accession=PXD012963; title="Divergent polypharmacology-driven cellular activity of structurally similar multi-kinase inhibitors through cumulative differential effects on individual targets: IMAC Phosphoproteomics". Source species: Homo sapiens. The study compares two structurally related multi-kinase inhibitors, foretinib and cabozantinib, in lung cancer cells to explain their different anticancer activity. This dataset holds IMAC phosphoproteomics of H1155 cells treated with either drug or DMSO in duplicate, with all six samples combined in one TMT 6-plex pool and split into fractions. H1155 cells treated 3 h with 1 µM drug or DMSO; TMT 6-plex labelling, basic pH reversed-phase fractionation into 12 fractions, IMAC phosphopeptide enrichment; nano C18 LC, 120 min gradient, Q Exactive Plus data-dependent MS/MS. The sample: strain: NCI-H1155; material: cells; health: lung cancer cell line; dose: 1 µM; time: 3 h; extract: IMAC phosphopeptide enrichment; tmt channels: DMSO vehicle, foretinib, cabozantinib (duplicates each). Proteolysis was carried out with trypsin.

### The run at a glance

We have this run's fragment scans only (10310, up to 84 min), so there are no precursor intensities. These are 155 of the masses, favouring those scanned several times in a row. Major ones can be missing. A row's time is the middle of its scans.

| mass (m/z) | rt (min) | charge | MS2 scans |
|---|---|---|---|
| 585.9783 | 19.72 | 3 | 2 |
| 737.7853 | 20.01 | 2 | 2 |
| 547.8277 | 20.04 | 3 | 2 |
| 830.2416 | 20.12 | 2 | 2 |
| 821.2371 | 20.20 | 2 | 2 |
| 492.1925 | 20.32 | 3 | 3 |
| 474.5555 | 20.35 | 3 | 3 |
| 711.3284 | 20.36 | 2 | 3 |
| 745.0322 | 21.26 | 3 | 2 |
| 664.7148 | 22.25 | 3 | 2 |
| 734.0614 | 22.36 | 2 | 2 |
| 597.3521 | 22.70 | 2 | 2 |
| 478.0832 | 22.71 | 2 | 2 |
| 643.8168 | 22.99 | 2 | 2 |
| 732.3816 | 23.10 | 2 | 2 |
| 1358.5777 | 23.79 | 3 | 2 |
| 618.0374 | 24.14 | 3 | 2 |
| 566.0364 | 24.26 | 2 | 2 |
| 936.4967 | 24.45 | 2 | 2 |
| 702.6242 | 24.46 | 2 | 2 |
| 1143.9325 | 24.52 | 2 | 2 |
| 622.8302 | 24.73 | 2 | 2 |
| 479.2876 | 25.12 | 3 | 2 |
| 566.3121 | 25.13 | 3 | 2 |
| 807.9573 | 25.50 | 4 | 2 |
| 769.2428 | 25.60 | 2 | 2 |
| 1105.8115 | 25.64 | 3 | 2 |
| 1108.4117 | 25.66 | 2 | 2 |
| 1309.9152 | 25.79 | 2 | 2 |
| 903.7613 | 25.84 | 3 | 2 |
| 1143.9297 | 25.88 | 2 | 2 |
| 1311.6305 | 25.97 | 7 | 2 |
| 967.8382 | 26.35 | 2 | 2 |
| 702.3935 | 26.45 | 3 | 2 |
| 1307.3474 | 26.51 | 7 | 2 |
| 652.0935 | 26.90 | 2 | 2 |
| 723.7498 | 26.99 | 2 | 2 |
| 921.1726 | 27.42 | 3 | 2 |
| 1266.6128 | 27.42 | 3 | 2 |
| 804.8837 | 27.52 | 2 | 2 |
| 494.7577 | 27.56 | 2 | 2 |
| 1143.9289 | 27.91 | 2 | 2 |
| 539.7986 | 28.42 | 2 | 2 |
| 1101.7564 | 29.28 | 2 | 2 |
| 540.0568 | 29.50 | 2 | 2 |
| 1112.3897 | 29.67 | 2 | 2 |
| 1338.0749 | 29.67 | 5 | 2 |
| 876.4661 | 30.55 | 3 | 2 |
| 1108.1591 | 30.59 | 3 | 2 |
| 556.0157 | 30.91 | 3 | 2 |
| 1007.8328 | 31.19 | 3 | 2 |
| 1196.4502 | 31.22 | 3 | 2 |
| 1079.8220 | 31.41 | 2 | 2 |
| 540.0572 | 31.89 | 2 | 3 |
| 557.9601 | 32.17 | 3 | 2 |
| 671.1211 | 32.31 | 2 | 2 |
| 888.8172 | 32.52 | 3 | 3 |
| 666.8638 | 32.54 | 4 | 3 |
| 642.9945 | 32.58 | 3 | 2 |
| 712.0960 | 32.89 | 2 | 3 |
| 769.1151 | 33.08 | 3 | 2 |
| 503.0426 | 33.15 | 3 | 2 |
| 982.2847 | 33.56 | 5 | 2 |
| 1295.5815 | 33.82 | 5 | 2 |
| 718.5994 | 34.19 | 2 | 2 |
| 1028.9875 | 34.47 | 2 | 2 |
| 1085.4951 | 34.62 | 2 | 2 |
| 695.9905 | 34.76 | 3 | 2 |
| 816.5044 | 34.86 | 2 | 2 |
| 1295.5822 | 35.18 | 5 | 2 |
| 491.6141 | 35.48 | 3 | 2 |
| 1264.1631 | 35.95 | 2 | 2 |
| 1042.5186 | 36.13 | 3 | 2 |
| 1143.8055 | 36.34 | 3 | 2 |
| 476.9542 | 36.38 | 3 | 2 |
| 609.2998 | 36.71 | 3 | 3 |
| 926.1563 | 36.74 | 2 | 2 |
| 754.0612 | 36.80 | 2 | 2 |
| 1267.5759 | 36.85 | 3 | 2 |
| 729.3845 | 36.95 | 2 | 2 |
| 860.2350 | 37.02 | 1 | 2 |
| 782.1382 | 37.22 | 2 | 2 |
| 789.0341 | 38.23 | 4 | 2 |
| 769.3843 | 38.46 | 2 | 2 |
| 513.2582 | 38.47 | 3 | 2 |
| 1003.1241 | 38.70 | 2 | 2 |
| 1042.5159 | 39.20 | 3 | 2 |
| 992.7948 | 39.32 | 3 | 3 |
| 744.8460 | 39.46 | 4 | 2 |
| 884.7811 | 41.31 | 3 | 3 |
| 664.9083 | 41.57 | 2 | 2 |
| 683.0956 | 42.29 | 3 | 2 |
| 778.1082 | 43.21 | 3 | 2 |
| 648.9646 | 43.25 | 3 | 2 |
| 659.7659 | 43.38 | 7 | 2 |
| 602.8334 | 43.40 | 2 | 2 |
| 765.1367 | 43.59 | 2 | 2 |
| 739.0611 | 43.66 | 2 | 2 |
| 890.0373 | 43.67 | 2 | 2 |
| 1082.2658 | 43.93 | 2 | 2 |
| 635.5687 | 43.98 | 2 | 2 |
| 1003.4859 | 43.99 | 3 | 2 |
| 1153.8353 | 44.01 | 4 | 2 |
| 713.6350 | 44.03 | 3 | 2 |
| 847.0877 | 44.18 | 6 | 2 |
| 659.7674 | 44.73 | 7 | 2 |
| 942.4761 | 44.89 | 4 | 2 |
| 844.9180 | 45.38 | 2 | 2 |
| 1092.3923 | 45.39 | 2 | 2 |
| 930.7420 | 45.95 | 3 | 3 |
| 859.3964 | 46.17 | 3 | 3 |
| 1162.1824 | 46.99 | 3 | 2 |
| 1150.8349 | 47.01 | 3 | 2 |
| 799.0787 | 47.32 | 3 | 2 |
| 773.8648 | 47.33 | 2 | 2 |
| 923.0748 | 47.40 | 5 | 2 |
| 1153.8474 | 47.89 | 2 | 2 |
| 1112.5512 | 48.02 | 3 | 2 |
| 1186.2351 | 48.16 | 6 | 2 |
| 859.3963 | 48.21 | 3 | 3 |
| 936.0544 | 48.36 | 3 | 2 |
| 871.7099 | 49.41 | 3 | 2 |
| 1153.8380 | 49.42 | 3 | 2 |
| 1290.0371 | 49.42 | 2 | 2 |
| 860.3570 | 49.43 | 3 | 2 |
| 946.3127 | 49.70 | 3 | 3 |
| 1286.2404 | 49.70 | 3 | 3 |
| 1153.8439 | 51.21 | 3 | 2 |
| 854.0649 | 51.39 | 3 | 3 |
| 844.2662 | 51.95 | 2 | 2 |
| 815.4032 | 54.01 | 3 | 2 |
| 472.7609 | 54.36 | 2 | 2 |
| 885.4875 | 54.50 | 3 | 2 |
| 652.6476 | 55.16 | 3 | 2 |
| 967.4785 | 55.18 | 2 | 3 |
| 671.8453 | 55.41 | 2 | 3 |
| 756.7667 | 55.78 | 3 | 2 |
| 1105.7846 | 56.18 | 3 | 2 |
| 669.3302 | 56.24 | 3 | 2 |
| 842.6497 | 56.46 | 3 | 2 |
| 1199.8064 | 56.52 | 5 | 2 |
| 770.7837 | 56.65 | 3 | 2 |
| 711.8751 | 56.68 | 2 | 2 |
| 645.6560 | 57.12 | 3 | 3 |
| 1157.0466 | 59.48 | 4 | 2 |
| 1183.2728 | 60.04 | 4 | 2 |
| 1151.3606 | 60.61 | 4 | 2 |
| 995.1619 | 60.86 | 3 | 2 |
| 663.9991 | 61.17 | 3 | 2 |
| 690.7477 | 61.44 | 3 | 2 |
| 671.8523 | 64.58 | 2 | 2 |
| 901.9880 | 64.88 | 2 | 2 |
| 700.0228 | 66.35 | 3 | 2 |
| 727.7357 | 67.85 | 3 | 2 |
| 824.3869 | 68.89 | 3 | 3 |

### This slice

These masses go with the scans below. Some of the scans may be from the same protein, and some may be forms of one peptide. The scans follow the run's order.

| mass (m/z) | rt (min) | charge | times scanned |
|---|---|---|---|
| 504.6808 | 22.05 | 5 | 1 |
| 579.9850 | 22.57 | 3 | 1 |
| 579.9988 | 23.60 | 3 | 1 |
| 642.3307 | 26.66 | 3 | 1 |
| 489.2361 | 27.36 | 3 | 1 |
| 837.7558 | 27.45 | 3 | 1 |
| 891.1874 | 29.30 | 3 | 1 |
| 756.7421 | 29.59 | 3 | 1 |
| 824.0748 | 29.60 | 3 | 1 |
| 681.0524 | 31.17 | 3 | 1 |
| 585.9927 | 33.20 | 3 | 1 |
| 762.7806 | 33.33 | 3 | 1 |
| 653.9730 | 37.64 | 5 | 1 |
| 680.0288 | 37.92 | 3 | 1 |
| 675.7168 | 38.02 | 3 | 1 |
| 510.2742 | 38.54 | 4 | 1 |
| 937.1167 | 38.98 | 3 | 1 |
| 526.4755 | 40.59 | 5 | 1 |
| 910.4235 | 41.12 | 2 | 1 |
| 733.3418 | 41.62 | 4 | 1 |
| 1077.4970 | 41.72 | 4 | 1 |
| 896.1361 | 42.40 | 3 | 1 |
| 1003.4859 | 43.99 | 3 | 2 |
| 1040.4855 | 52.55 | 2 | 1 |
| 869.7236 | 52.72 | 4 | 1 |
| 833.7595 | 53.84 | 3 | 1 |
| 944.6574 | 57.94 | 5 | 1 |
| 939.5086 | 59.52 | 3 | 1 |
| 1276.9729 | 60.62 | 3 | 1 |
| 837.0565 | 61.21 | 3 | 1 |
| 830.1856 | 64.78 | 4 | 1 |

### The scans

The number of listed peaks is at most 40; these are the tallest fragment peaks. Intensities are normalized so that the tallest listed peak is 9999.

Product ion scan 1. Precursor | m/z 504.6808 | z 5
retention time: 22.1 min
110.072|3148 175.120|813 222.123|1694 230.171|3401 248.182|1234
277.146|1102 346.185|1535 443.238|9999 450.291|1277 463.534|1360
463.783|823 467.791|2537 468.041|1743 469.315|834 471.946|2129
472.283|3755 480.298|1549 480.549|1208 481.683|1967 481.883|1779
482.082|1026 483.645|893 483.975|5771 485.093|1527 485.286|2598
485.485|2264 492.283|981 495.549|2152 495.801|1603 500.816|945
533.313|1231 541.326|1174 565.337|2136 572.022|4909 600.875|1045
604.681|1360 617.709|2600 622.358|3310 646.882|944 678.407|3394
Matched peaks: 175.120 (y1 +R), 346.185 (y4 +GGG), 443.238 (y5 +P), 222.123 (y5++), 533.313 (y8++ +K(tmt)HQ), 646.882 (y10++ +NI), 604.681 (b10+++), 450.291 (b5-H3PO4++), 500.816 (b6-H3PO4++), 565.337 (b7-H3PO4++), 622.358 (b8-H3PO4++), 110.072 (Imm-H), 230.171 (intact tag)
Rank 1: (tmt)-SK(tmt)VGS(ph)TENIK(tmt)HQPGGGR
Chance of being right: 50%
Runners-up: (tmt)-S(ph)K(tmt)VGSTENIK(tmt)HQPGGGR (40%); (tmt)-SK(tmt)VGST(ph)ENIK(tmt)HQPGGGR (5%)
Too few site-determining ions to place the modification firmly.

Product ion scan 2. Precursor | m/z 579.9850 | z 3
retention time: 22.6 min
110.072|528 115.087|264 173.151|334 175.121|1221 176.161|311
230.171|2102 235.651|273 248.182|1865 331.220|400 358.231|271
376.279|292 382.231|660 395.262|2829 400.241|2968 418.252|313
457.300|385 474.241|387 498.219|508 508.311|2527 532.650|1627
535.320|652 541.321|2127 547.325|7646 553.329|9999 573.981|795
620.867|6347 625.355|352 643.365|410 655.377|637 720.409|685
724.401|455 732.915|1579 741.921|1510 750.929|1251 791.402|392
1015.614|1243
Matched peaks: 175.121 (y1 +R), 395.262 (y5++), 1015.614 (y7 +PE), 508.311 (y7++), 620.867 (y9++ +PQ), 331.220 (b1 +(tmt)-T), 498.219 (b2 +S(ph)), 655.377 (y10-H3PO4++), 400.241 (b2-H3PO4), 625.355 (b4-H3PO4), 547.325 (prec-H3PO4+++), 573.981 (prec-H2O+++), 230.171 (intact tag)
Rank 1: (tmt)-TS(ph)PQPESGIK(tmt)R
Chance of being right: 95%
Runners-up: nothing close

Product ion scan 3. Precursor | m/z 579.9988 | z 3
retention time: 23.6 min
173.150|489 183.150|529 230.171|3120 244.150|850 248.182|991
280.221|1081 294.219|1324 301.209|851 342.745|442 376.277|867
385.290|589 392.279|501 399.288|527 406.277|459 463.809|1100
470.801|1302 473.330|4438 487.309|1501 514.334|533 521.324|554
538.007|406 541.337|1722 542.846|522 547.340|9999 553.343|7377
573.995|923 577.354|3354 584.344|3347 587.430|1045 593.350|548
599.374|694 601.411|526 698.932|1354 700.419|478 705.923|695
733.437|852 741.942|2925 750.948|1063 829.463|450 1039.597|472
Matched peaks: 376.277 (y1 +K(tmt)), 473.330 (y2 +P), 301.209 (b1 +(tmt)-A), 470.801 (b7++), 521.324 (b8++ +T), 599.374 (y4-H3PO4), 700.419 (y5-H3PO4), 584.344 (b10-H3PO4++), 547.340 (prec-H3PO4+++), 573.995 (prec-H2O+++), 230.171 (intact tag)
Rank 1: (tmt)-ASRSPLVTGS(ph)PK(tmt)
Chance of being right: 90%
Runners-up: nothing close

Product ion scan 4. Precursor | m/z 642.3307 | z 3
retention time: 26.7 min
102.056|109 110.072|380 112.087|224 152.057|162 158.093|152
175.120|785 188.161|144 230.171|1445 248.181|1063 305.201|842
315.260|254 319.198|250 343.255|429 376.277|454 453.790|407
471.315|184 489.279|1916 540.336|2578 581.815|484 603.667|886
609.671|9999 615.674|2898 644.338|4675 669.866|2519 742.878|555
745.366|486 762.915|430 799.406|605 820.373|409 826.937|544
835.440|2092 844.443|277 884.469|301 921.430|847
Matched peaks: 175.120 (y1 +R), 489.279 (y4 +VSQ), 820.373 (y7 +SED), 921.430 (y8 +T), 644.338 (y11++ +PIR), 343.255 (b1 +(tmt)-L), 471.315 (b3 +AG), 158.093 (y1-NH3), 742.878 (y14-H3PO4++), 540.336 (b4-H3PO4), 453.790 (b7-H3PO4++), 669.866 (b11-H3PO4++), 762.915 (b13-H3PO4++), 315.260 (a1), 609.671 (prec-H3PO4+++), 102.056 (Imm-E), 112.087 (Imm-R-NH3), 230.171 (intact tag)
Rank 1: (tmt)-LAGS(ph)PIRTSEDVSQR
Chance of being right: 99%
Runners-up: nothing close

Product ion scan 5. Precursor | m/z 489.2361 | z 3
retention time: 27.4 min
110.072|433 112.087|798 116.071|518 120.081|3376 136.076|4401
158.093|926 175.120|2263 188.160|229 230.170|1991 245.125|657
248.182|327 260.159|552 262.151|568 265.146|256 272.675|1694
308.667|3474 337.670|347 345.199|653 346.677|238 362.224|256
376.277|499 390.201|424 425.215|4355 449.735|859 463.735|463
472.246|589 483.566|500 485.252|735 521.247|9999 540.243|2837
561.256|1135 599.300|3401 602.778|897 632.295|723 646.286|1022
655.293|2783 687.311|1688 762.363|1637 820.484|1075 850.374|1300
Matched peaks: 175.120 (y1 +R), 262.151 (y2 +S), 425.215 (y3 +Y), 540.243 (y4 +D), 687.311 (y5 +F), 850.374 (y6 +Y), 561.256 (y8++ +RD), 345.199 (b1 +(tmt)-D), 308.667 (b3++ +RD), 390.201 (b4++ +Y), 463.735 (b5++ +F), 521.247 (b6++ +D), 602.778 (b7++ +Y), 158.093 (y1-NH3), 245.125 (y2-NH3), 599.300 (b3-NH3), 762.363 (b4-NH3), 483.566 (prec-NH3+++), 112.087 (Imm-R-NH3), 120.081 (Imm-F), 136.076 (Imm-Y), 230.170 (intact tag)
Rank 1: (tmt)-DRDYFDYSR
Chance of being right: 99%
Runners-up: nothing close

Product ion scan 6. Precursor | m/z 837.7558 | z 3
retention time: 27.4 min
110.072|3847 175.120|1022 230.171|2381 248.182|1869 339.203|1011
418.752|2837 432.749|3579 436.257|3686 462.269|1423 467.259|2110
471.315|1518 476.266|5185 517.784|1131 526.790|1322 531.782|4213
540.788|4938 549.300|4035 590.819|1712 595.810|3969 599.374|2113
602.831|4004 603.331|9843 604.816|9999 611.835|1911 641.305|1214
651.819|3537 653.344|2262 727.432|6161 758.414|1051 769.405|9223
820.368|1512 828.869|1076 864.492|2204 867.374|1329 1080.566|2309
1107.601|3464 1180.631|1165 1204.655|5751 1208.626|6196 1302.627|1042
Matched peaks: 175.120 (y1 +R), 1208.626 (y11), 604.816 (y11++), 1302.627 (b9), 651.819 (b9++), 595.810 (y11-H2O++), 230.171 (intact tag)
Rank 1: (tmt)-VEM(ox)PRQNSDPTSENPPLPTR at M+1
Chance of being right: 35%
Runners-up: nothing close

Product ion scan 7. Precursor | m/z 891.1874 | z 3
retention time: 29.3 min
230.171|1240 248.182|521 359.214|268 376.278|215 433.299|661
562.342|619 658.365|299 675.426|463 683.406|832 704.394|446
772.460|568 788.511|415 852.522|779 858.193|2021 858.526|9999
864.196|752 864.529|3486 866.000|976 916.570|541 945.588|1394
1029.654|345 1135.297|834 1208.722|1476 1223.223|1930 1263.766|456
Matched peaks: 376.278 (y1 +K(tmt)), 433.299 (y2 +G), 562.342 (y3 +E), 675.426 (y4 +I), 788.511 (y5 +L), 916.570 (y6 +Q), 1029.654 (y7 +L), 1263.766 (y9 +PH), 945.588 (y13++), 359.214 (b1 +(tmt)-E), 704.394 (b8++), 683.406 (b4-H3PO4), 772.460 (b10-H3PO4++), 858.193 (prec-H3PO4+++), 230.171 (intact tag), 858.526 (prec-H3PO4+++ iso1)
Rank 1: (tmt)-EVRS(ph)PTK(tmt)APHLQLIEGK(tmt) at M+1
Chance of being right: 95%
Runners-up: nothing close

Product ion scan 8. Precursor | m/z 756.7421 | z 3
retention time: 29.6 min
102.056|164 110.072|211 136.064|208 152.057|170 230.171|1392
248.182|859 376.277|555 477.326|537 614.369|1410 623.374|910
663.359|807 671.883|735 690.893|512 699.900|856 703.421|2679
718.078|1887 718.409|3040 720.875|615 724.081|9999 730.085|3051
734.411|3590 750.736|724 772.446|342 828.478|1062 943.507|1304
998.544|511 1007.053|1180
Matched peaks: 376.277 (y1 +K(tmt)), 477.326 (y2 +T), 703.421 (y4 +PE), 663.359 (y9++), 720.875 (y10++ +D), 828.478 (b5), 943.507 (b6 +D), 699.900 (b10++), 772.446 (y5-H3PO4), 614.369 (y9-H3PO4++), 671.883 (y10-H3PO4++), 690.893 (b10-H2O++), 734.411 (b11-H3PO4++), 724.081 (prec-H3PO4+++), 750.736 (prec-H2O+++), 102.056 (Imm-E), 230.171 (intact tag)
Rank 1: (tmt)-DRVLDDVSIRS(ph)PETK(tmt)
Chance of being right: 85%
Runners-up: nothing close

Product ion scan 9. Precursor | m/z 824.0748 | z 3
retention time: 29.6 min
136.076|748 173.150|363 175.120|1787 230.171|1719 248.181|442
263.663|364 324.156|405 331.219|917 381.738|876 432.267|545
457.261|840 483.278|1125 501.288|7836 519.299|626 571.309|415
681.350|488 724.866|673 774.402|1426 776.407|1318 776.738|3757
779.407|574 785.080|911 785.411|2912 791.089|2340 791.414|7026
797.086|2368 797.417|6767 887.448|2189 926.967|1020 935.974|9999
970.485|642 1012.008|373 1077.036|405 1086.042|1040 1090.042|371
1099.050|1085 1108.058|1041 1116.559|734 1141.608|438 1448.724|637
Matched peaks: 175.120 (y1 +R), 381.738 (y4++ +K(tmt)TE), 1141.608 (y7 +SYE), 571.309 (y7++), 681.350 (y9++ +GY), 1448.724 (y10 +S), 724.866 (y10++), 774.402 (y11++ +V), 887.448 (y13++ +PE), 935.974 (y14++ +P), 331.219 (b1 +(tmt)-T), 432.267 (b2 +T), 926.967 (y14-H2O++), 970.485 (y15-H3PO4++), 501.288 (b3-H3PO4), 1099.050 (b16-H3PO4++), 324.156 (internal PPE), 136.076 (Imm-Y), 230.171 (intact tag)
Rank 1: (tmt)-TTS(ph)PPEVSGYSYEK(tmt)TER at M+1
Chance of being right: 98%
Runners-up: nothing close

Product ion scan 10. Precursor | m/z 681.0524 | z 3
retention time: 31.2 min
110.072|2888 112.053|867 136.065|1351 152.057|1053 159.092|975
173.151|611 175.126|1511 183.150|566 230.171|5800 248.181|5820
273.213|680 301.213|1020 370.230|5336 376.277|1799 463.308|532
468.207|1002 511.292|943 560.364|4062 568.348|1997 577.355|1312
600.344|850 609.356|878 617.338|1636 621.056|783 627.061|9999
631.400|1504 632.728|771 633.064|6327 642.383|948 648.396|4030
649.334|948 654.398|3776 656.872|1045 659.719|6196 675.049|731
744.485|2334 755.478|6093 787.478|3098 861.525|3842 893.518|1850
Matched peaks: 376.277 (y1 +K(tmt)), 463.308 (y2 +S), 560.364 (y3 +P), 631.400 (y4 +A), 744.485 (y5 +L), 787.478 (y10++), 301.213 (b1 +(tmt)-A), 468.207 (b2 +S(ph)), 649.334 (b7++), 755.478 (y10-CH4SO++), 370.230 (b2-H3PO4), 600.344 (b7-H3PO4++), 273.213 (a1), 648.396 (prec-H3PO4+++), 659.719 (prec-CH4SO+++), 675.049 (prec-H2O+++), 230.171 (intact tag)
Rank 1: (tmt)-AS(ph)PIK(tmt)M(ox)DLAPSK(tmt)
Chance of being right: 99%
Runners-up: nothing close

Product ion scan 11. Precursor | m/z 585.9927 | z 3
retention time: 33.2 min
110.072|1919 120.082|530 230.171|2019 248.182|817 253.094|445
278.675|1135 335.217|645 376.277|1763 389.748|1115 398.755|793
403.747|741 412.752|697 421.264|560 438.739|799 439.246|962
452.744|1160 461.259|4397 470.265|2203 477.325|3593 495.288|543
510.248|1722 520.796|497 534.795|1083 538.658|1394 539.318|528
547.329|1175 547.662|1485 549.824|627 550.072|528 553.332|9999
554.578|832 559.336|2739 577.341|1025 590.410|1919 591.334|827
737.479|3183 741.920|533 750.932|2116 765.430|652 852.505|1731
Matched peaks: 376.277 (y1 +K(tmt)), 477.325 (y2 +T), 590.410 (y3 +L), 737.479 (y4 +F), 852.505 (y5 +D), 495.288 (y6++ +H), 510.248 (b6++), 278.675 (b3-H3PO4++), 335.217 (b4-H3PO4++), 403.747 (b5-H3PO4++), 461.259 (b6-H3PO4++), 534.795 (b7-H3PO4++), 591.334 (b8-H3PO4++), 553.332 (prec-H3PO4+++), 253.094 (internal HD), 110.072 (Imm-H), 120.082 (Imm-F), 230.171 (intact tag)
Rank 1: (tmt)-RTS(ph)IHDFLTK(tmt)
Chance of being right: 55%
Runners-up: (tmt)-RT(ph)SIHDFLTK(tmt) (40%)
Too few site-determining ions to place the modification firmly.

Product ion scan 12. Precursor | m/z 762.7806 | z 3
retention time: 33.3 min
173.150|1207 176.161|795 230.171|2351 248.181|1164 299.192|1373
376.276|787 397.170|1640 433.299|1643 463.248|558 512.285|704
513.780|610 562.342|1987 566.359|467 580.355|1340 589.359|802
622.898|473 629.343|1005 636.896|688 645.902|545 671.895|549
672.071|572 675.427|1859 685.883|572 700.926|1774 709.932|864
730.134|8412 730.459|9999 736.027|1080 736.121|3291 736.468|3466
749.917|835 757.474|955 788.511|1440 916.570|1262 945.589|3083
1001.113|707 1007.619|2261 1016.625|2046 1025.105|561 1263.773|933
Matched peaks: 376.276 (y1 +K(tmt)), 433.299 (y2 +G), 562.342 (y3 +E), 675.427 (y4 +I), 788.511 (y5 +L), 916.570 (y6 +Q), 1263.773 (y9 +PHL), 945.589 (y13++), 397.170 (b1 +(tmt)-S(ph)), 512.285 (b5++), 629.343 (b7++ +PH), 685.883 (b8++ +L), 749.917 (b9++ +Q), 580.355 (b7-H3PO4++), 636.896 (b8-H3PO4++), 700.926 (b9-H3PO4++), 757.474 (b10-H3PO4++), 230.171 (intact tag)
Rank 1: (tmt)-S(ph)PTK(tmt)APHLQLIEGK(tmt)
Chance of being right: 99%
Runners-up: nothing close

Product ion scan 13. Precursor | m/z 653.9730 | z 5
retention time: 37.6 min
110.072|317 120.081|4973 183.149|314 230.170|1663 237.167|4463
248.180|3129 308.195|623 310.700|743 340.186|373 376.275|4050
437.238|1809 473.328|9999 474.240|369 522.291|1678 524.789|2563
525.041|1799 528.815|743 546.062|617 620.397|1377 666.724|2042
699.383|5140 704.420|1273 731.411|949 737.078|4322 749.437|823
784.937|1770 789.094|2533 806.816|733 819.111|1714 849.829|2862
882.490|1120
Matched peaks: 376.275 (y1 +K(tmt)), 473.328 (y2 +P), 237.167 (y2++), 620.397 (y3 +F), 310.700 (y3++), 749.437 (y4 +E), 528.815 (y7++ +PPL), 699.383 (b13+++), 737.078 (b14+++ +I), 882.490 (b18+++), 308.195 (internal IPP), 340.186 (internal PLE), 437.238 (internal PPLE), 110.072 (Imm-H), 120.081 (Imm-F), 230.170 (intact tag)
Rank 1: (tmt)-VHRPRS(ph)PILEEK(tmt)DIPPLEFPK(tmt) at M+1
Chance of being right: 85%
Runners-up: nothing close

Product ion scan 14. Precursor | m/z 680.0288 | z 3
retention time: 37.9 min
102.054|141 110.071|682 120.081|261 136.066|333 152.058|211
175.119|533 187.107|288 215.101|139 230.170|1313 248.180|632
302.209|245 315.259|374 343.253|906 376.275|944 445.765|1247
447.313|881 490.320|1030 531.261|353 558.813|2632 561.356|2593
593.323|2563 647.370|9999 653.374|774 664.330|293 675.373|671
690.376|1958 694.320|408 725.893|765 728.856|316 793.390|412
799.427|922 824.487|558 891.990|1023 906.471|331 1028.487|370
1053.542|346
Matched peaks: 175.119 (y1 +R), 302.209 (y3++ +AK(tmt)), 445.765 (y6++ +TGE), 558.813 (y8++ +PE), 343.253 (b1 +(tmt)-L), 490.320 (b2 +F), 561.356 (b3 +A), 593.323 (y9-H3PO4++), 690.376 (y11-H3PO4++), 725.893 (y12-H3PO4++), 799.427 (y13-H3PO4++), 824.487 (b6-H3PO4), 315.259 (a1), 647.370 (prec-H3PO4+++), 102.054 (Imm-E), 120.081 (Imm-F), 230.170 (intact tag)
Rank 1: (tmt)-LFAPPS(ph)PETGEAK(tmt)R
Chance of being right: 99%
Runners-up: nothing close

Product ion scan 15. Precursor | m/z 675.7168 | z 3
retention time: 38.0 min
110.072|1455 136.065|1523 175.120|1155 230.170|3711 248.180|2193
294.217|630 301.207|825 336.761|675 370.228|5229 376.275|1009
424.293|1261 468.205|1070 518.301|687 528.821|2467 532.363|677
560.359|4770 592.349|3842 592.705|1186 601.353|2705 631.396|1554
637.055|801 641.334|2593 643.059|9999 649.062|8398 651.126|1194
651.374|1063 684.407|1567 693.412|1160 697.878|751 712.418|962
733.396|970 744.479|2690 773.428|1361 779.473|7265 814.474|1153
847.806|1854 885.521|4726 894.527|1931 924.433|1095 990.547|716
Against scan 10, the neutral mass is about 16.01 Da lighter. The peaks in common include scan 10's b1, b2, y1, y3, y4 and y5. Moved by the same mass, divided by the ion's charge: that scan's b7++ to 641.334, y10++ to 779.473.
Matched peaks: 376.275 (y1 +K(tmt)), 560.359 (y3 +PS), 631.396 (y4 +A), 744.479 (y5 +L), 990.547 (y7 +MD), 779.473 (y10++ +PIK(tmt)), 301.207 (b1 +(tmt)-A), 468.205 (b2 +S(ph)), 518.301 (b5++ +PIK(tmt)), 641.334 (b7++ +MD), 697.878 (b8++ +L), 733.396 (b9++ +A), 370.228 (b2-H3PO4), 592.349 (b7-H3PO4++), 684.407 (b9-H3PO4++), 643.059 (prec-H3PO4+++), 230.170 (intact tag)
Rank 1: (tmt)-AS(ph)PIK(tmt)MDLAPSK(tmt)
Chance of being right: 99%
Runners-up: nothing close

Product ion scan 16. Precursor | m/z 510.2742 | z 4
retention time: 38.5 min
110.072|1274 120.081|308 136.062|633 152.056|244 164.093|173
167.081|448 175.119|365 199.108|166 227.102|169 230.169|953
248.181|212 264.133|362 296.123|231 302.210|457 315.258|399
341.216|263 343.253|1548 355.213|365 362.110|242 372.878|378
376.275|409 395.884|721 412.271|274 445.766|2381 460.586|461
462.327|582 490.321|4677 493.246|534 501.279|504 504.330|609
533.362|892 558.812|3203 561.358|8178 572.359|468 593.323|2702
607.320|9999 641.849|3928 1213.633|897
The same neutral mass as scan 14, in a different charge state. The peaks in common include scan 14's b1, b2, b3, y1, y3++, y6++ and y8++.
Matched peaks: 175.119 (y1 +R), 302.210 (y3++ +AK(tmt)), 445.766 (y6++ +TGE), 558.812 (y8++ +PE), 372.878 (y8+++), 493.246 (y11+++ +PPS(ph)), 343.253 (b1 +(tmt)-L), 490.321 (b2 +F), 561.358 (b3 +A), 501.279 (y7-H2O++), 593.323 (y9-H3PO4++), 641.849 (y10-H3PO4++), 315.258 (a1), 462.327 (a2), 533.362 (a3), 199.108 (internal PE-CO), 227.102 (internal PE), 362.110 (internal PPS(ph)), 120.081 (Imm-F), 230.169 (intact tag)
Rank 1: (tmt)-LFAPPS(ph)PETGEAK(tmt)R
Chance of being right: 99%
Runners-up: nothing close

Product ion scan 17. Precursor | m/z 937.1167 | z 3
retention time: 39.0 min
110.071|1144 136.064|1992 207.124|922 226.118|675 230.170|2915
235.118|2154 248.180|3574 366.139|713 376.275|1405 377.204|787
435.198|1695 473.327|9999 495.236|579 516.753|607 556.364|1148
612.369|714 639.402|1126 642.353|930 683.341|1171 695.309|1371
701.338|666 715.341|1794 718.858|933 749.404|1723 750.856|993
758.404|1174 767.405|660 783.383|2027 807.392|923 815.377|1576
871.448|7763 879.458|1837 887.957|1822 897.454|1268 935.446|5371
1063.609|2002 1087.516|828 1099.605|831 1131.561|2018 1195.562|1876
Matched peaks: 376.275 (y1 +K(tmt)), 473.327 (y2 +P), 807.392 (y12++), 377.204 (b1 +(tmt)-M(ox)), 935.446 (b6), 1195.562 (b8 +PY), 715.341 (b10++ +PH), 750.856 (b11++ +A), 815.377 (b12++ +E), 556.364 (y3-H3PO4), 758.404 (y12-H3PO4++), 612.369 (b3-CH4SO), 871.448 (b6-CH4SO), 1131.561 (b8-CH4SO), 435.198 (internal PHAE), 495.236 (internal PYPH), 695.309 (internal PYPHAE), 110.071 (Imm-H), 230.170 (intact tag)
Rank 1: (tmt)-M(ox)LWGSDPYPHAEPQQATT(ph)PK(tmt) at M+1
Chance of being right: 85%
Runners-up: nothing close

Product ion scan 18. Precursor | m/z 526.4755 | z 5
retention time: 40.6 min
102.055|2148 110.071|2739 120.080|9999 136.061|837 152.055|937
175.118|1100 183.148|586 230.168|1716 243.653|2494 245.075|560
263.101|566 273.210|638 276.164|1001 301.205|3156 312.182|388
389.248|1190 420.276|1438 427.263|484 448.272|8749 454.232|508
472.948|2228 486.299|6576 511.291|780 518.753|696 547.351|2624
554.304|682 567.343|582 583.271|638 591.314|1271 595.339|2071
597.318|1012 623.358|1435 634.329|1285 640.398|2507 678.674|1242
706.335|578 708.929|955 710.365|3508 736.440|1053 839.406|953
Matched peaks: 175.118 (y1 +R), 276.164 (y2 +T), 389.248 (y3 +I), 486.299 (y4 +P), 243.653 (y4++), 623.358 (y5 +H), 312.182 (y5++), 736.440 (y6 +L), 547.351 (y7++ +K(tmt)), 427.263 (y8+++ +W), 472.948 (y9+++ +H), 511.291 (y10+++ +D), 554.304 (y11+++ +E), 597.318 (y12+++ +E), 678.674 (y14+++ +DE), 301.205 (b1 +(tmt)-A), 448.272 (b2 +F), 595.339 (b3 +F), 710.365 (b4 +D), 839.406 (b5 +E), 273.210 (a1), 420.276 (a2), 567.343 (a3), 245.075 (internal DE), 263.101 (internal FD), 102.055 (Imm-E), 110.071 (Imm-H), 120.080 (Imm-F), 230.168 (intact tag)
Rank 1: (tmt)-AFFDEEEDHWK(tmt)LHPITR
Chance of being right: 99%
Runners-up: nothing close

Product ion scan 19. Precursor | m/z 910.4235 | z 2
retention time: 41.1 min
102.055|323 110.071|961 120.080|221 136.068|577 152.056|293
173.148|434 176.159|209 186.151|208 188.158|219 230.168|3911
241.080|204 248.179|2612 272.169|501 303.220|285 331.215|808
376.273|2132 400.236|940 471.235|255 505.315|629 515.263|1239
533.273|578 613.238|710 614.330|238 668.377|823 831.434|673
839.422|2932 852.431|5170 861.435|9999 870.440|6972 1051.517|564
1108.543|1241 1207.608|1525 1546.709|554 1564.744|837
Matched peaks: 376.273 (y1 +K(tmt)), 505.315 (y2 +E), 668.377 (y3 +Y), 831.434 (y4 +Y), 1051.517 (y6 +GY), 1108.543 (y7 +G), 1207.608 (y8 +V), 331.215 (b1 +(tmt)-T), 613.238 (b3 +S(ph)D), 400.236 (b2-H3PO4), 515.263 (b3-H3PO4), 614.330 (b4-H3PO4), 303.220 (a1), 861.435 (prec-H3PO4++), 102.055 (Imm-E), 230.168 (intact tag)
Rank 1: (tmt)-TS(ph)DVGGYYYEK(tmt)
Chance of being right: 98%
Runners-up: nothing close

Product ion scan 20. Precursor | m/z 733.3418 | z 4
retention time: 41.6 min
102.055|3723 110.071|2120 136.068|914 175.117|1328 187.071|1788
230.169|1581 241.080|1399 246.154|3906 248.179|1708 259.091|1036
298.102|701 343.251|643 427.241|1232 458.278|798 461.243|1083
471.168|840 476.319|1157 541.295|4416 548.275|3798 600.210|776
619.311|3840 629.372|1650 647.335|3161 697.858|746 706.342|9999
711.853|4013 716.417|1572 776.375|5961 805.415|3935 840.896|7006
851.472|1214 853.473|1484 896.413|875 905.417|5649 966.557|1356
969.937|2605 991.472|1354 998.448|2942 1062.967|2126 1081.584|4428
Matched peaks: 175.117 (y1 +R), 246.154 (y2 +A), 461.243 (y4 +TN), 548.275 (y5 +S), 619.311 (y6 +A), 706.342 (y7 +S), 805.415 (y8 +V), 991.472 (y10 +GE), 343.251 (b1 +(tmt)-L), 716.417 (b4 +LME), 853.473 (b5 +H), 427.241 (b5++), 966.557 (b6 +L), 1081.584 (b7 +D), 541.295 (b7++), 647.335 (b9++ +PD), 711.853 (b10++ +E), 776.375 (b11++ +E), 840.896 (b12++ +E), 905.417 (b13++ +E), 969.937 (b14++ +E), 998.448 (b15++ +G), 1062.967 (b16++ +E), 896.413 (b13-H2O++), 187.071 (internal EG), 241.080 (internal EE-H2O), 259.091 (internal EE), 471.168 (internal PDEE), 600.210 (internal PDEEE), 102.055 (Imm-E), 110.071 (Imm-H), 230.169 (intact tag)
Rank 1: (tmt)-LLMEHLDPDEEEEEGEVSASTNAR at M+1
Chance of being right: 99%
Runners-up: nothing close

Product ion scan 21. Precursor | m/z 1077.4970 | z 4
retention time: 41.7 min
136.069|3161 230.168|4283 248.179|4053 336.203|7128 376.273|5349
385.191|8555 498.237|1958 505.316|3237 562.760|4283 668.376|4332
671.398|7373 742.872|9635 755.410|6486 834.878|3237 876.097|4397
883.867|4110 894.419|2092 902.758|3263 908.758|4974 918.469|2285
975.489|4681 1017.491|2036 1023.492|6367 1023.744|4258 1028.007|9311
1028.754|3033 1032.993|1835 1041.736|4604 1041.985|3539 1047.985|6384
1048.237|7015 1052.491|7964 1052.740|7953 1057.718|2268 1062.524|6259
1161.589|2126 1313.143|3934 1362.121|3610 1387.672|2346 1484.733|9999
Matched peaks: 376.273 (y1 +K(tmt)), 505.316 (y2 +E), 668.376 (y3 +Y), 755.410 (y4 +S), 918.469 (y5 +Y), 975.489 (y6 +G), 1062.524 (y7 +S), 1161.589 (y8 +V), 1387.672 (y10 +PE), 1484.733 (y11 +P), 742.872 (y11++), 385.191 (b4++), 498.237 (b6++ +PE), 562.760 (b7++ +E), 883.867 (b13++), 671.398 (b4-H3PO4), 336.203 (b4-H3PO4++), 834.878 (b13-H3PO4++), 230.168 (intact tag)
Rank 1: (tmt)-TTRT(ph)PEEGGYSYDISEK(tmt)TTS(ph)PPEVSGYSYEK(tmt) at M+1
Chance of being right: 50%
Runners-up: (tmt)-T(ph)TRTPEEGGYSYDISEK(tmt)TTS(ph)PPEVSGYSYEK(tmt) at M+1 (15%); (tmt)-TTRT(ph)PEEGGYSYDIS(ph)EK(tmt)TTSPPEVSGYSYEK(tmt) at M+1 (10%); (tmt)-TT(ph)RTPEEGGYSYDISEK(tmt)TTS(ph)PPEVSGYSYEK(tmt) at M+1 (5%)
Too few site-determining ions to place the modification firmly.

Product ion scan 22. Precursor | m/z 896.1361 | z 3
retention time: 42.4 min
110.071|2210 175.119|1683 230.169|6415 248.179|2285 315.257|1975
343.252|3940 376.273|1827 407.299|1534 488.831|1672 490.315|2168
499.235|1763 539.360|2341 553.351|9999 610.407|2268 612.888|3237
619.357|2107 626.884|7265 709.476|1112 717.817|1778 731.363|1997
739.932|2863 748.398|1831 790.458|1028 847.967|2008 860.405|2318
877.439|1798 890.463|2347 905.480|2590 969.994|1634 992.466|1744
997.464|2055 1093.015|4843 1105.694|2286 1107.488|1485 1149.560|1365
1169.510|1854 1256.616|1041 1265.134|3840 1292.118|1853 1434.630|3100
Matched peaks: 376.273 (y1 +K(tmt)), 490.315 (y2 +N), 619.357 (y3 +E), 748.398 (y4 +E), 877.439 (y5 +E), 992.466 (y6 +D), 1107.488 (y7 +D), 1434.630 (y10 +PET), 717.817 (y10++), 343.252 (b1 +(tmt)-I), 407.299 (b3++ +K(tmt)I), 488.831 (b4++ +Y), 1105.694 (b5 +E), 553.351 (b5++), 626.884 (b6++ +F), 739.932 (b8++ +PE), 790.458 (b9++ +T), 847.967 (b10++ +D), 905.480 (b11++ +D), 969.994 (b12++ +E), 315.257 (a1), 890.463 (prec-NH3+++), 230.169 (intact tag)
Rank 1: (tmt)-IK(tmt)IYEFPETDDEEENK(tmt)
Chance of being right: 99%
Runners-up: nothing close

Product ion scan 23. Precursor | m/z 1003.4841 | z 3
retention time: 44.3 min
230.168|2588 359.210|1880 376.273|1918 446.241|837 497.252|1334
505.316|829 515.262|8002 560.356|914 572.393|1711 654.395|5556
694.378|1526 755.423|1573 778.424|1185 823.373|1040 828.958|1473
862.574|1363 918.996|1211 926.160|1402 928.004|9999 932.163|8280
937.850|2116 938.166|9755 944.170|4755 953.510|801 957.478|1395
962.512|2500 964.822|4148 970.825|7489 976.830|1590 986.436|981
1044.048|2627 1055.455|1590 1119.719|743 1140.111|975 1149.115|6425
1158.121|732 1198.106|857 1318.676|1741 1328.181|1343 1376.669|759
Matched peaks: 376.273 (y1 +K(tmt)), 505.316 (y2 +E), 862.574 (y3 +K(tmt)), 560.356 (y6++ +SAV), 654.395 (y8++ +ST), 755.423 (y10++ +SD), 828.958 (y11++ +F), 928.004 (y13++ +PT), 1198.106 (y17++), 359.210 (b1 +(tmt)-E), 446.241 (b2 +S), 823.373 (b5 +S(ph)PL), 986.436 (b6 +Y), 918.996 (y13-H2O++), 962.512 (y14-H3PO4++), 1044.048 (y15-H3PO4++), 1149.115 (y17-H3PO4++), 515.262 (b3-H3PO4), 1055.455 (b7-H3PO4), 230.168 (intact tag)
Rank 1: (tmt)-ESS(ph)PLYS(ph)PTFSDSTSAVK(tmt)EK(tmt) at M+1
Chance of being right: 98%
Runners-up: nothing close

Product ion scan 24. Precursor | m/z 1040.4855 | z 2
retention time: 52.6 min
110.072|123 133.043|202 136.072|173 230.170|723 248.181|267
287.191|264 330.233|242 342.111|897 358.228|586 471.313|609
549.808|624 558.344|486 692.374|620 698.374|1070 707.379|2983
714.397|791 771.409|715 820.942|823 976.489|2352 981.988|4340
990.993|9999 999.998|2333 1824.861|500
Matched peaks: 342.111 (y2 +C(cam)Y), 287.191 (b1 +(tmt)-G), 358.228 (b2 +A), 471.313 (b3 +L), 558.344 (b4 +S), 714.397 (b6-H3PO4), 549.808 (b9-H3PO4++), 707.379 (b12-H3PO4++), 771.409 (b14-H3PO4++), 820.942 (b15-H3PO4++), 330.233 (a2), 133.043 (Imm-C(cam)), 230.170 (intact tag)
Rank 1: (tmt)-GALSSS(ph)LRDLSDAGVC(cam)Y
Chance of being right: 50%
Runners-up: (tmt)-GALSS(ph)SLRDLSDAGVC(cam)Y (45%)
Too few site-determining ions to place the modification firmly.

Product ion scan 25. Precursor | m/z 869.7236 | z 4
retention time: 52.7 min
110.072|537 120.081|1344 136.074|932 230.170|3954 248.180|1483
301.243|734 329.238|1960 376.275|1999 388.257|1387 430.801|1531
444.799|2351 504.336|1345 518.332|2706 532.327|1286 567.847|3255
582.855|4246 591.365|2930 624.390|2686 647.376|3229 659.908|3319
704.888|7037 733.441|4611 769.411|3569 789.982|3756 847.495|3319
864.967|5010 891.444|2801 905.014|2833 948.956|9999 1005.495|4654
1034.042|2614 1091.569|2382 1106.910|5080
Matched peaks: 376.275 (y1 +K(tmt)), 504.336 (y2 +Q), 591.365 (y3 +S), 532.327 (y5++ +K(tmt)D), 567.847 (y6++ +A), 624.390 (y7++ +I), 659.908 (y8++ +A), 733.441 (y9++ +F), 789.982 (y10++ +L), 847.495 (y11++ +D), 905.014 (y12++ +D), 1091.569 (y15++ +DEE), 388.257 (b3++ +(tmt)-K(tmt)TS), 444.799 (b4++ +L), 518.332 (b5++ +F), 582.855 (b6++ +E), 647.376 (b7++ +E), 704.888 (b8++ +D), 769.411 (b9++ +E), 891.444 (b11++ +ED), 948.956 (b12++ +D), 1005.495 (b13++ +L), 864.967 (prec-H2O++++), 120.081 (Imm-F), 230.170 (intact tag)
Rank 1: (tmt)-K(tmt)TSLFEEDEEDDLFAIAK(tmt)DSQK(tmt) at M+1
Chance of being right: 99%
Runners-up: nothing close

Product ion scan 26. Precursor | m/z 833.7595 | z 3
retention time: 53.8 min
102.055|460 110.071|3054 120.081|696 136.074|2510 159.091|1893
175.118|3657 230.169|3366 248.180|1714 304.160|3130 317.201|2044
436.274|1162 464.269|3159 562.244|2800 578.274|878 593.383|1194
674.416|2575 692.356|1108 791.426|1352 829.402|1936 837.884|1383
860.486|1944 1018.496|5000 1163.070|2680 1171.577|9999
Matched peaks: 175.118 (y1 +R), 304.160 (y2 +E), 562.244 (y4 +EE), 317.201 (b1 +(tmt)-S), 464.269 (b2 +F), 860.486 (b5 +PLW), 436.274 (a2), 102.055 (Imm-E), 120.081 (Imm-F), 136.074 (Imm-Y), 159.091 (Imm-W), 230.169 (intact tag)
Rank 1: (tmt)-SFPLWYEEALK(tmt)DEEER
Chance of being right: 90%
Runners-up: nothing close

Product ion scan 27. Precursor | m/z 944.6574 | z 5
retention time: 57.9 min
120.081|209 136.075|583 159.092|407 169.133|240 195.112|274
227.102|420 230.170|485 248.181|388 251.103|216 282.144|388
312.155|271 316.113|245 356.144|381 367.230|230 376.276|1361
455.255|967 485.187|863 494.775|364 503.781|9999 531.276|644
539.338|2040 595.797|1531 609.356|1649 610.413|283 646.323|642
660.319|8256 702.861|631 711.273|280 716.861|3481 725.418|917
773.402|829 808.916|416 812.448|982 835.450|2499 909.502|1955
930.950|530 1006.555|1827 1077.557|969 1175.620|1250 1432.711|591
Matched peaks: 376.276 (y1 +K(tmt)), 539.338 (y2 +Y), 725.418 (y3 +W), 812.448 (y4 +S), 909.502 (y5 +P), 455.255 (y5++), 1006.555 (y6 +P), 503.781 (y6++), 1077.557 (y16++), 1175.620 (y18++ +PV), 367.230 (b1 +(tmt)-H), 609.356 (b3 +LE), 835.450 (b5 +PE), 531.276 (b7++ +PE), 595.797 (b8++ +E), 660.319 (b9++ +E), 1432.711 (b10 +I), 716.861 (b10++), 773.402 (b11++ +I), 808.916 (b12++ +A), 930.950 (b14++ +ED), 494.775 (y6-H2O++), 195.112 (internal PP), 227.102 (internal EP), 282.144 (internal PPS), 312.155 (internal DPV), 316.113 (internal AED), 356.144 (internal EPE), 485.187 (internal EPEE), 136.075 (Imm-Y), 159.092 (Imm-W), 230.170 (intact tag)
Rank 1: (tmt)-HLEPEPEEEIIAEDYDDDPVDYEATRLEGLPPSWYK(tmt) at M+1
Chance of being right: 99%
Runners-up: nothing close

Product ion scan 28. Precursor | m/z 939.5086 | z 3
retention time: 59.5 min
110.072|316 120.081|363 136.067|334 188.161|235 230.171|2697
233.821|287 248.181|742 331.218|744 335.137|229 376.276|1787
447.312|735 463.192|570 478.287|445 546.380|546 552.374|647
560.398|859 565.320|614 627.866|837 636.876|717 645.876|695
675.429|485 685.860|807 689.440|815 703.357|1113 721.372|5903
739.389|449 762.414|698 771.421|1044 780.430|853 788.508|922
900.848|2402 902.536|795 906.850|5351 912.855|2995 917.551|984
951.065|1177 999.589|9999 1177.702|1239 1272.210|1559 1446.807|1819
Matched peaks: 376.276 (y1 +K(tmt)), 447.312 (y2 +A), 560.398 (y3 +L), 689.440 (y4 +E), 788.508 (y5 +V), 917.551 (y6 +E), 1177.702 (y8 +IF), 1446.807 (y11 +PGD), 902.536 (y12++ +K(tmt)), 951.065 (y13++ +P), 999.589 (y14++ +P), 331.218 (b1 +(tmt)-T), 478.287 (b2 +F), 565.320 (b3 +S), 685.860 (b8++), 721.372 (b5-H3PO4), 636.876 (b8-H3PO4++), 771.421 (b11-H3PO4++), 906.850 (prec-H3PO4+++), 552.374 (internal PPK(tmt)), 120.081 (Imm-F), 230.171 (intact tag)
Rank 1: (tmt)-TFSSS(ph)PPK(tmt)PGDIFEVELAK(tmt)
Chance of being right: 90%
Runners-up: (tmt)-TFSS(ph)SPPK(tmt)PGDIFEVELAK(tmt) (10%)
Too few site-determining ions to place the modification firmly.

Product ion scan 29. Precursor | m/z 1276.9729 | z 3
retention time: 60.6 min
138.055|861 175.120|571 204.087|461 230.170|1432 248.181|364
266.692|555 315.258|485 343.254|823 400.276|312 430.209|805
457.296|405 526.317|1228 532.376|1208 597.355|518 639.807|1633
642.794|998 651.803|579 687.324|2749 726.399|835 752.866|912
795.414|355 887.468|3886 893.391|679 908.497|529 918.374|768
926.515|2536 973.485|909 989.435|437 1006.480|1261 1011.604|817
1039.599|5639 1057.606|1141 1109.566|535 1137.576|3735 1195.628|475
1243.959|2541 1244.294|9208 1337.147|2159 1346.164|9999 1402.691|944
Matched peaks: 175.120 (y1 +R), 532.376 (y2 +K(tmt)), 266.692 (y2++), 887.468 (y15++), 1346.164 (y24++), 343.254 (b1 +(tmt)-L), 400.276 (b2 +G), 457.296 (b3 +G), 1137.576 (b9), 1337.147 (y24-H2O++), 526.317 (b4-H3PO4), 597.355 (b5-H3PO4), 726.399 (b6-H3PO4), 893.391 (b7-H2O), 926.515 (b8-H3PO4), 1006.480 (b8-H2O), 1039.599 (b9-H3PO4), 315.258 (a1), 430.209 (internal PGFQ), 230.170 (intact tag)
Rank 1: (tmt)-LGGS(ph)AESLIPGFQSTQGDAFATTSFSAGTAEK(tmt)R at M+1
Chance of being right: 90%
Runners-up: nothing close

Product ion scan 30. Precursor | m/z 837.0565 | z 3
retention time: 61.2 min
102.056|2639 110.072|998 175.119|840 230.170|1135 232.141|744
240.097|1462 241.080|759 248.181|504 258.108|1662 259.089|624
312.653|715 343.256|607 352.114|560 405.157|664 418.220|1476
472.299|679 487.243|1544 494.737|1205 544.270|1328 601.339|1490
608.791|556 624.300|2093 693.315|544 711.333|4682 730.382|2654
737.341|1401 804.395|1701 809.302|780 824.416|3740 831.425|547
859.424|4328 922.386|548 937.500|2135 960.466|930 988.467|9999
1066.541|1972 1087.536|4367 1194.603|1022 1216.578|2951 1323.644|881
Matched peaks: 175.119 (y1 +R), 232.141 (y2 +G), 418.220 (y3 +W), 809.302 (y6 +SHS(ph)), 405.157 (y6++), 922.386 (y7 +L), 343.256 (b1 +(tmt)-I), 472.299 (b2 +E), 601.339 (b3 +E), 730.382 (b4 +E), 859.424 (b5 +E), 988.467 (b6 +E), 1087.536 (b7 +V), 1216.578 (b8 +E), 487.243 (y4-H3PO4), 624.300 (y5-H3PO4), 312.653 (y5-H3PO4++), 711.333 (y6-H3PO4), 824.416 (y7-H3PO4), 937.500 (y8-H3PO4), 1066.541 (y9-H3PO4), 1194.603 (y10-H3PO4), 1323.644 (y11-H3PO4), 831.425 (a5), 960.466 (a6), 240.097 (internal EQ-H2O), 258.108 (internal EQ), 102.056 (Imm-E), 110.072 (Imm-H), 230.170 (intact tag)
Rank 1: (tmt)-IEEEEEVEQELLSHS(ph)WGR at M+1
Chance of being right: 99%
Runners-up: nothing close

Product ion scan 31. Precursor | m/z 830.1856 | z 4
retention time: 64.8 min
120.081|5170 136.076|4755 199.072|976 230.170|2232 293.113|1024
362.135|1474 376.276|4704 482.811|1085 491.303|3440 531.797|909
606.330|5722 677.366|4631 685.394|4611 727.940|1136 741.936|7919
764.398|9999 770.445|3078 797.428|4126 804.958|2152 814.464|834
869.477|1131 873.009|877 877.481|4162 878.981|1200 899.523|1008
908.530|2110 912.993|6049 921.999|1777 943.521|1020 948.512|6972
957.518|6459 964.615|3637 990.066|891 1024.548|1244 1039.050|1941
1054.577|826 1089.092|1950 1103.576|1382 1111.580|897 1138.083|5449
Matched peaks: 376.276 (y1 +K(tmt)), 491.303 (y2 +D), 606.330 (y3 +D), 677.366 (y4 +A), 764.398 (y5 +S), 877.481 (y6 +L), 1024.548 (y7 +F), 1111.580 (y8 +S), 531.797 (b7++), 685.394 (b10++ +PPL), 741.936 (b11++ +I), 770.445 (b12++ +G), 921.999 (b15++ +SES), 957.518 (b16++ +A), 1039.050 (b17++ +Y), 1103.576 (b18++ +E), 964.615 (b7-H3PO4), 482.811 (b7-H3PO4++), 804.958 (b13-H2O++), 869.477 (b14-H2O++), 873.009 (b15-H3PO4++), 912.993 (b15-H2O++), 908.530 (b16-H3PO4++), 948.512 (b16-H2O++), 990.066 (b17-H3PO4++), 1054.577 (b18-H3PO4++), 1138.083 (b19-H2O++), 293.113 (internal YE), 120.081 (Imm-F), 136.076 (Imm-Y), 230.170 (intact tag)
Rank 1: (tmt)-VLS(ph)PLRSPPLIGSESAYESFLSADDK(tmt) at M+1
Chance of being right: 85%
Runners-up: (tmt)-VLSPLRS(ph)PPLIGSESAYESFLSADDK(tmt) at M+1 (15%)
Too few site-determining ions to place the modification firmly.

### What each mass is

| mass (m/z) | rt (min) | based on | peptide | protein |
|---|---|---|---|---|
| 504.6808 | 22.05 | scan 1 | (tmt)-SK(tmt)VGS(ph)TENIK(tmt)HQPGGGR (site uncertain) | MAP4 |
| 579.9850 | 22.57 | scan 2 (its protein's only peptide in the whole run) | (tmt)-TS(ph)PQPESGIK(tmt)R | RILPL1 (rests on one peptide) |
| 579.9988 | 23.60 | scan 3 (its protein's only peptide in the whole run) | (tmt)-ASRSPLVTGS(ph)PK(tmt) | MN1 (rests on one peptide) |
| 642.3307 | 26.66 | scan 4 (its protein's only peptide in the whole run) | (tmt)-LAGS(ph)PIRTSEDVSQR | MADD (rests on one peptide) |
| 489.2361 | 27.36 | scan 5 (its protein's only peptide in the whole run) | (tmt)-DRDYFDYSR | CWC22 (rests on one peptide) |
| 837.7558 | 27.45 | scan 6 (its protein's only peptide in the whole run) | (tmt)-VEM(ox)PRQNSDPTSENPPLPTR at M+1 (only a guess) | TNIK, if the peptide is right (rests on one peptide) |
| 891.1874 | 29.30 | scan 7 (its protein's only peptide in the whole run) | (tmt)-EVRS(ph)PTK(tmt)APHLQLIEGK(tmt) at M+1 | EPB41L2 (rests on one peptide) |
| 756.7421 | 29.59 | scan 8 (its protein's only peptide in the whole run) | (tmt)-DRVLDDVSIRS(ph)PETK(tmt) | BPTF (rests on one peptide) |
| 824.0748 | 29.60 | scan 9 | (tmt)-TTS(ph)PPEVSGYSYEK(tmt)TER at M+1 | MAP1B |
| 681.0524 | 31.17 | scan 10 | (tmt)-AS(ph)PIK(tmt)M(ox)DLAPSK(tmt) | MAP4 |
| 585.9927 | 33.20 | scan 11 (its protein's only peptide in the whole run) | (tmt)-RTS(ph)IHDFLTK(tmt) (site uncertain) | CCDC88A (rests on one peptide) |
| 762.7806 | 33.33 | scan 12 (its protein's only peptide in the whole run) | (tmt)-S(ph)PTK(tmt)APHLQLIEGK(tmt) | EPB41L2 (rests on one peptide) |
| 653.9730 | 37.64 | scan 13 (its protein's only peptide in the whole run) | (tmt)-VHRPRS(ph)PILEEK(tmt)DIPPLEFPK(tmt) at M+1 | BPTF (rests on one peptide) |
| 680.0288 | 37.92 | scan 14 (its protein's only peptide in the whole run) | (tmt)-LFAPPS(ph)PETGEAK(tmt)R | PRDM8 (rests on one peptide) |
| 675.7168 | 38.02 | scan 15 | (tmt)-AS(ph)PIK(tmt)MDLAPSK(tmt) | MAP4 |
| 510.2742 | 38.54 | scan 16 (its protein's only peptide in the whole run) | (tmt)-LFAPPS(ph)PETGEAK(tmt)R | PRDM8 (rests on one peptide) |
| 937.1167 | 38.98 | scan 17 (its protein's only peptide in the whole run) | (tmt)-M(ox)LWGSDPYPHAEPQQATT(ph)PK(tmt) at M+1 | PRRC2C (rests on one peptide) |
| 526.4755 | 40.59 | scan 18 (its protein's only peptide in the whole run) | (tmt)-AFFDEEEDHWK(tmt)LHPITR | KIF3B (rests on one peptide) |
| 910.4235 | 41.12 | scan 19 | (tmt)-TS(ph)DVGGYYYEK(tmt) | MAP1B |
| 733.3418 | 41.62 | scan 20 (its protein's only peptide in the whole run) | (tmt)-LLMEHLDPDEEEEEGEVSASTNAR at M+1 | NIPBL (rests on one peptide) |
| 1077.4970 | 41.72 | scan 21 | (tmt)-TTRT(ph)PEEGGYSYDISEK(tmt)TTS(ph)PPEVSGYSYEK(tmt) at M+1 (uncertain) | MAP1B, if the peptide is right |
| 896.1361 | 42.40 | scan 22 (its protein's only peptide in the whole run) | (tmt)-IK(tmt)IYEFPETDDEEENK(tmt) | SEPTIN7 (rests on one peptide) |
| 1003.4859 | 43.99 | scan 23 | (tmt)-ESS(ph)PLYS(ph)PTFSDSTSAVK(tmt)EK(tmt) at M+1 | MAP1B |
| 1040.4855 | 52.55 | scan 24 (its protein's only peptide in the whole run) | (tmt)-GALSSS(ph)LRDLSDAGVC(cam)Y (site uncertain) | IQSEC2 (rests on one peptide) |
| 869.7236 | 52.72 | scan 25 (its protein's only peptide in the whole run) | (tmt)-K(tmt)TSLFEEDEEDDLFAIAK(tmt)DSQK(tmt) at M+1 | WASHC2A (rests on one peptide) |
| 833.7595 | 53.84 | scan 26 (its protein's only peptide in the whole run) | (tmt)-SFPLWYEEALK(tmt)DEEER | MAGEA10 (rests on one peptide) |
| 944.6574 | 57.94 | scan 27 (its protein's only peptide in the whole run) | (tmt)-HLEPEPEEEIIAEDYDDDPVDYEATRLEGLPPSWYK(tmt) at M+1 | PQBP1 (rests on one peptide) |
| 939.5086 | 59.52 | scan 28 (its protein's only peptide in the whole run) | (tmt)-TFSSS(ph)PPK(tmt)PGDIFEVELAK(tmt) (site uncertain) | PTPN13 (rests on one peptide) |
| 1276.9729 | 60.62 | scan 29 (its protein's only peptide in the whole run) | (tmt)-LGGS(ph)AESLIPGFQSTQGDAFATTSFSAGTAEK(tmt)R at M+1 | AAK1 (rests on one peptide) |
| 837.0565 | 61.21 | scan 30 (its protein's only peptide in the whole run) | (tmt)-IEEEEEVEQELLSHS(ph)WGR at M+1 | PRAG1 (rests on one peptide) |
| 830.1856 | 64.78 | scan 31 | (tmt)-VLS(ph)PLRSPPLIGSESAYESFLSADDK(tmt) at M+1 (site uncertain) | MAP1B |

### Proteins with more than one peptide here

- Scans 1, 10 and 15: 2 peptides of Microtubule-associated protein 4 (MAP4, P27816). These scans cover residues 357-368 and 937-953 of its 1152 residues.
- Scans 7 and 12: 2 peptides of Band 4.1-like protein 2 (EPB41L2, O43491). These scans cover residues 595-611 of its 1005 residues.
- Scans 8 and 13: 2 peptides of Nucleosome-remodeling factor subunit BPTF (BPTF, Q12830). These scans cover residues 211-231 and 1290-1304 of its 3046 residues.
- Scans 9, 19, 23 and 31: 4 peptides of Microtubule-associated protein 1B (MAP1B, P46821). These scans cover residues 1394-1419, 1791-1810, 1898-1908 and 1963-1979 of its 2468 residues. Scan 21 may belong here too.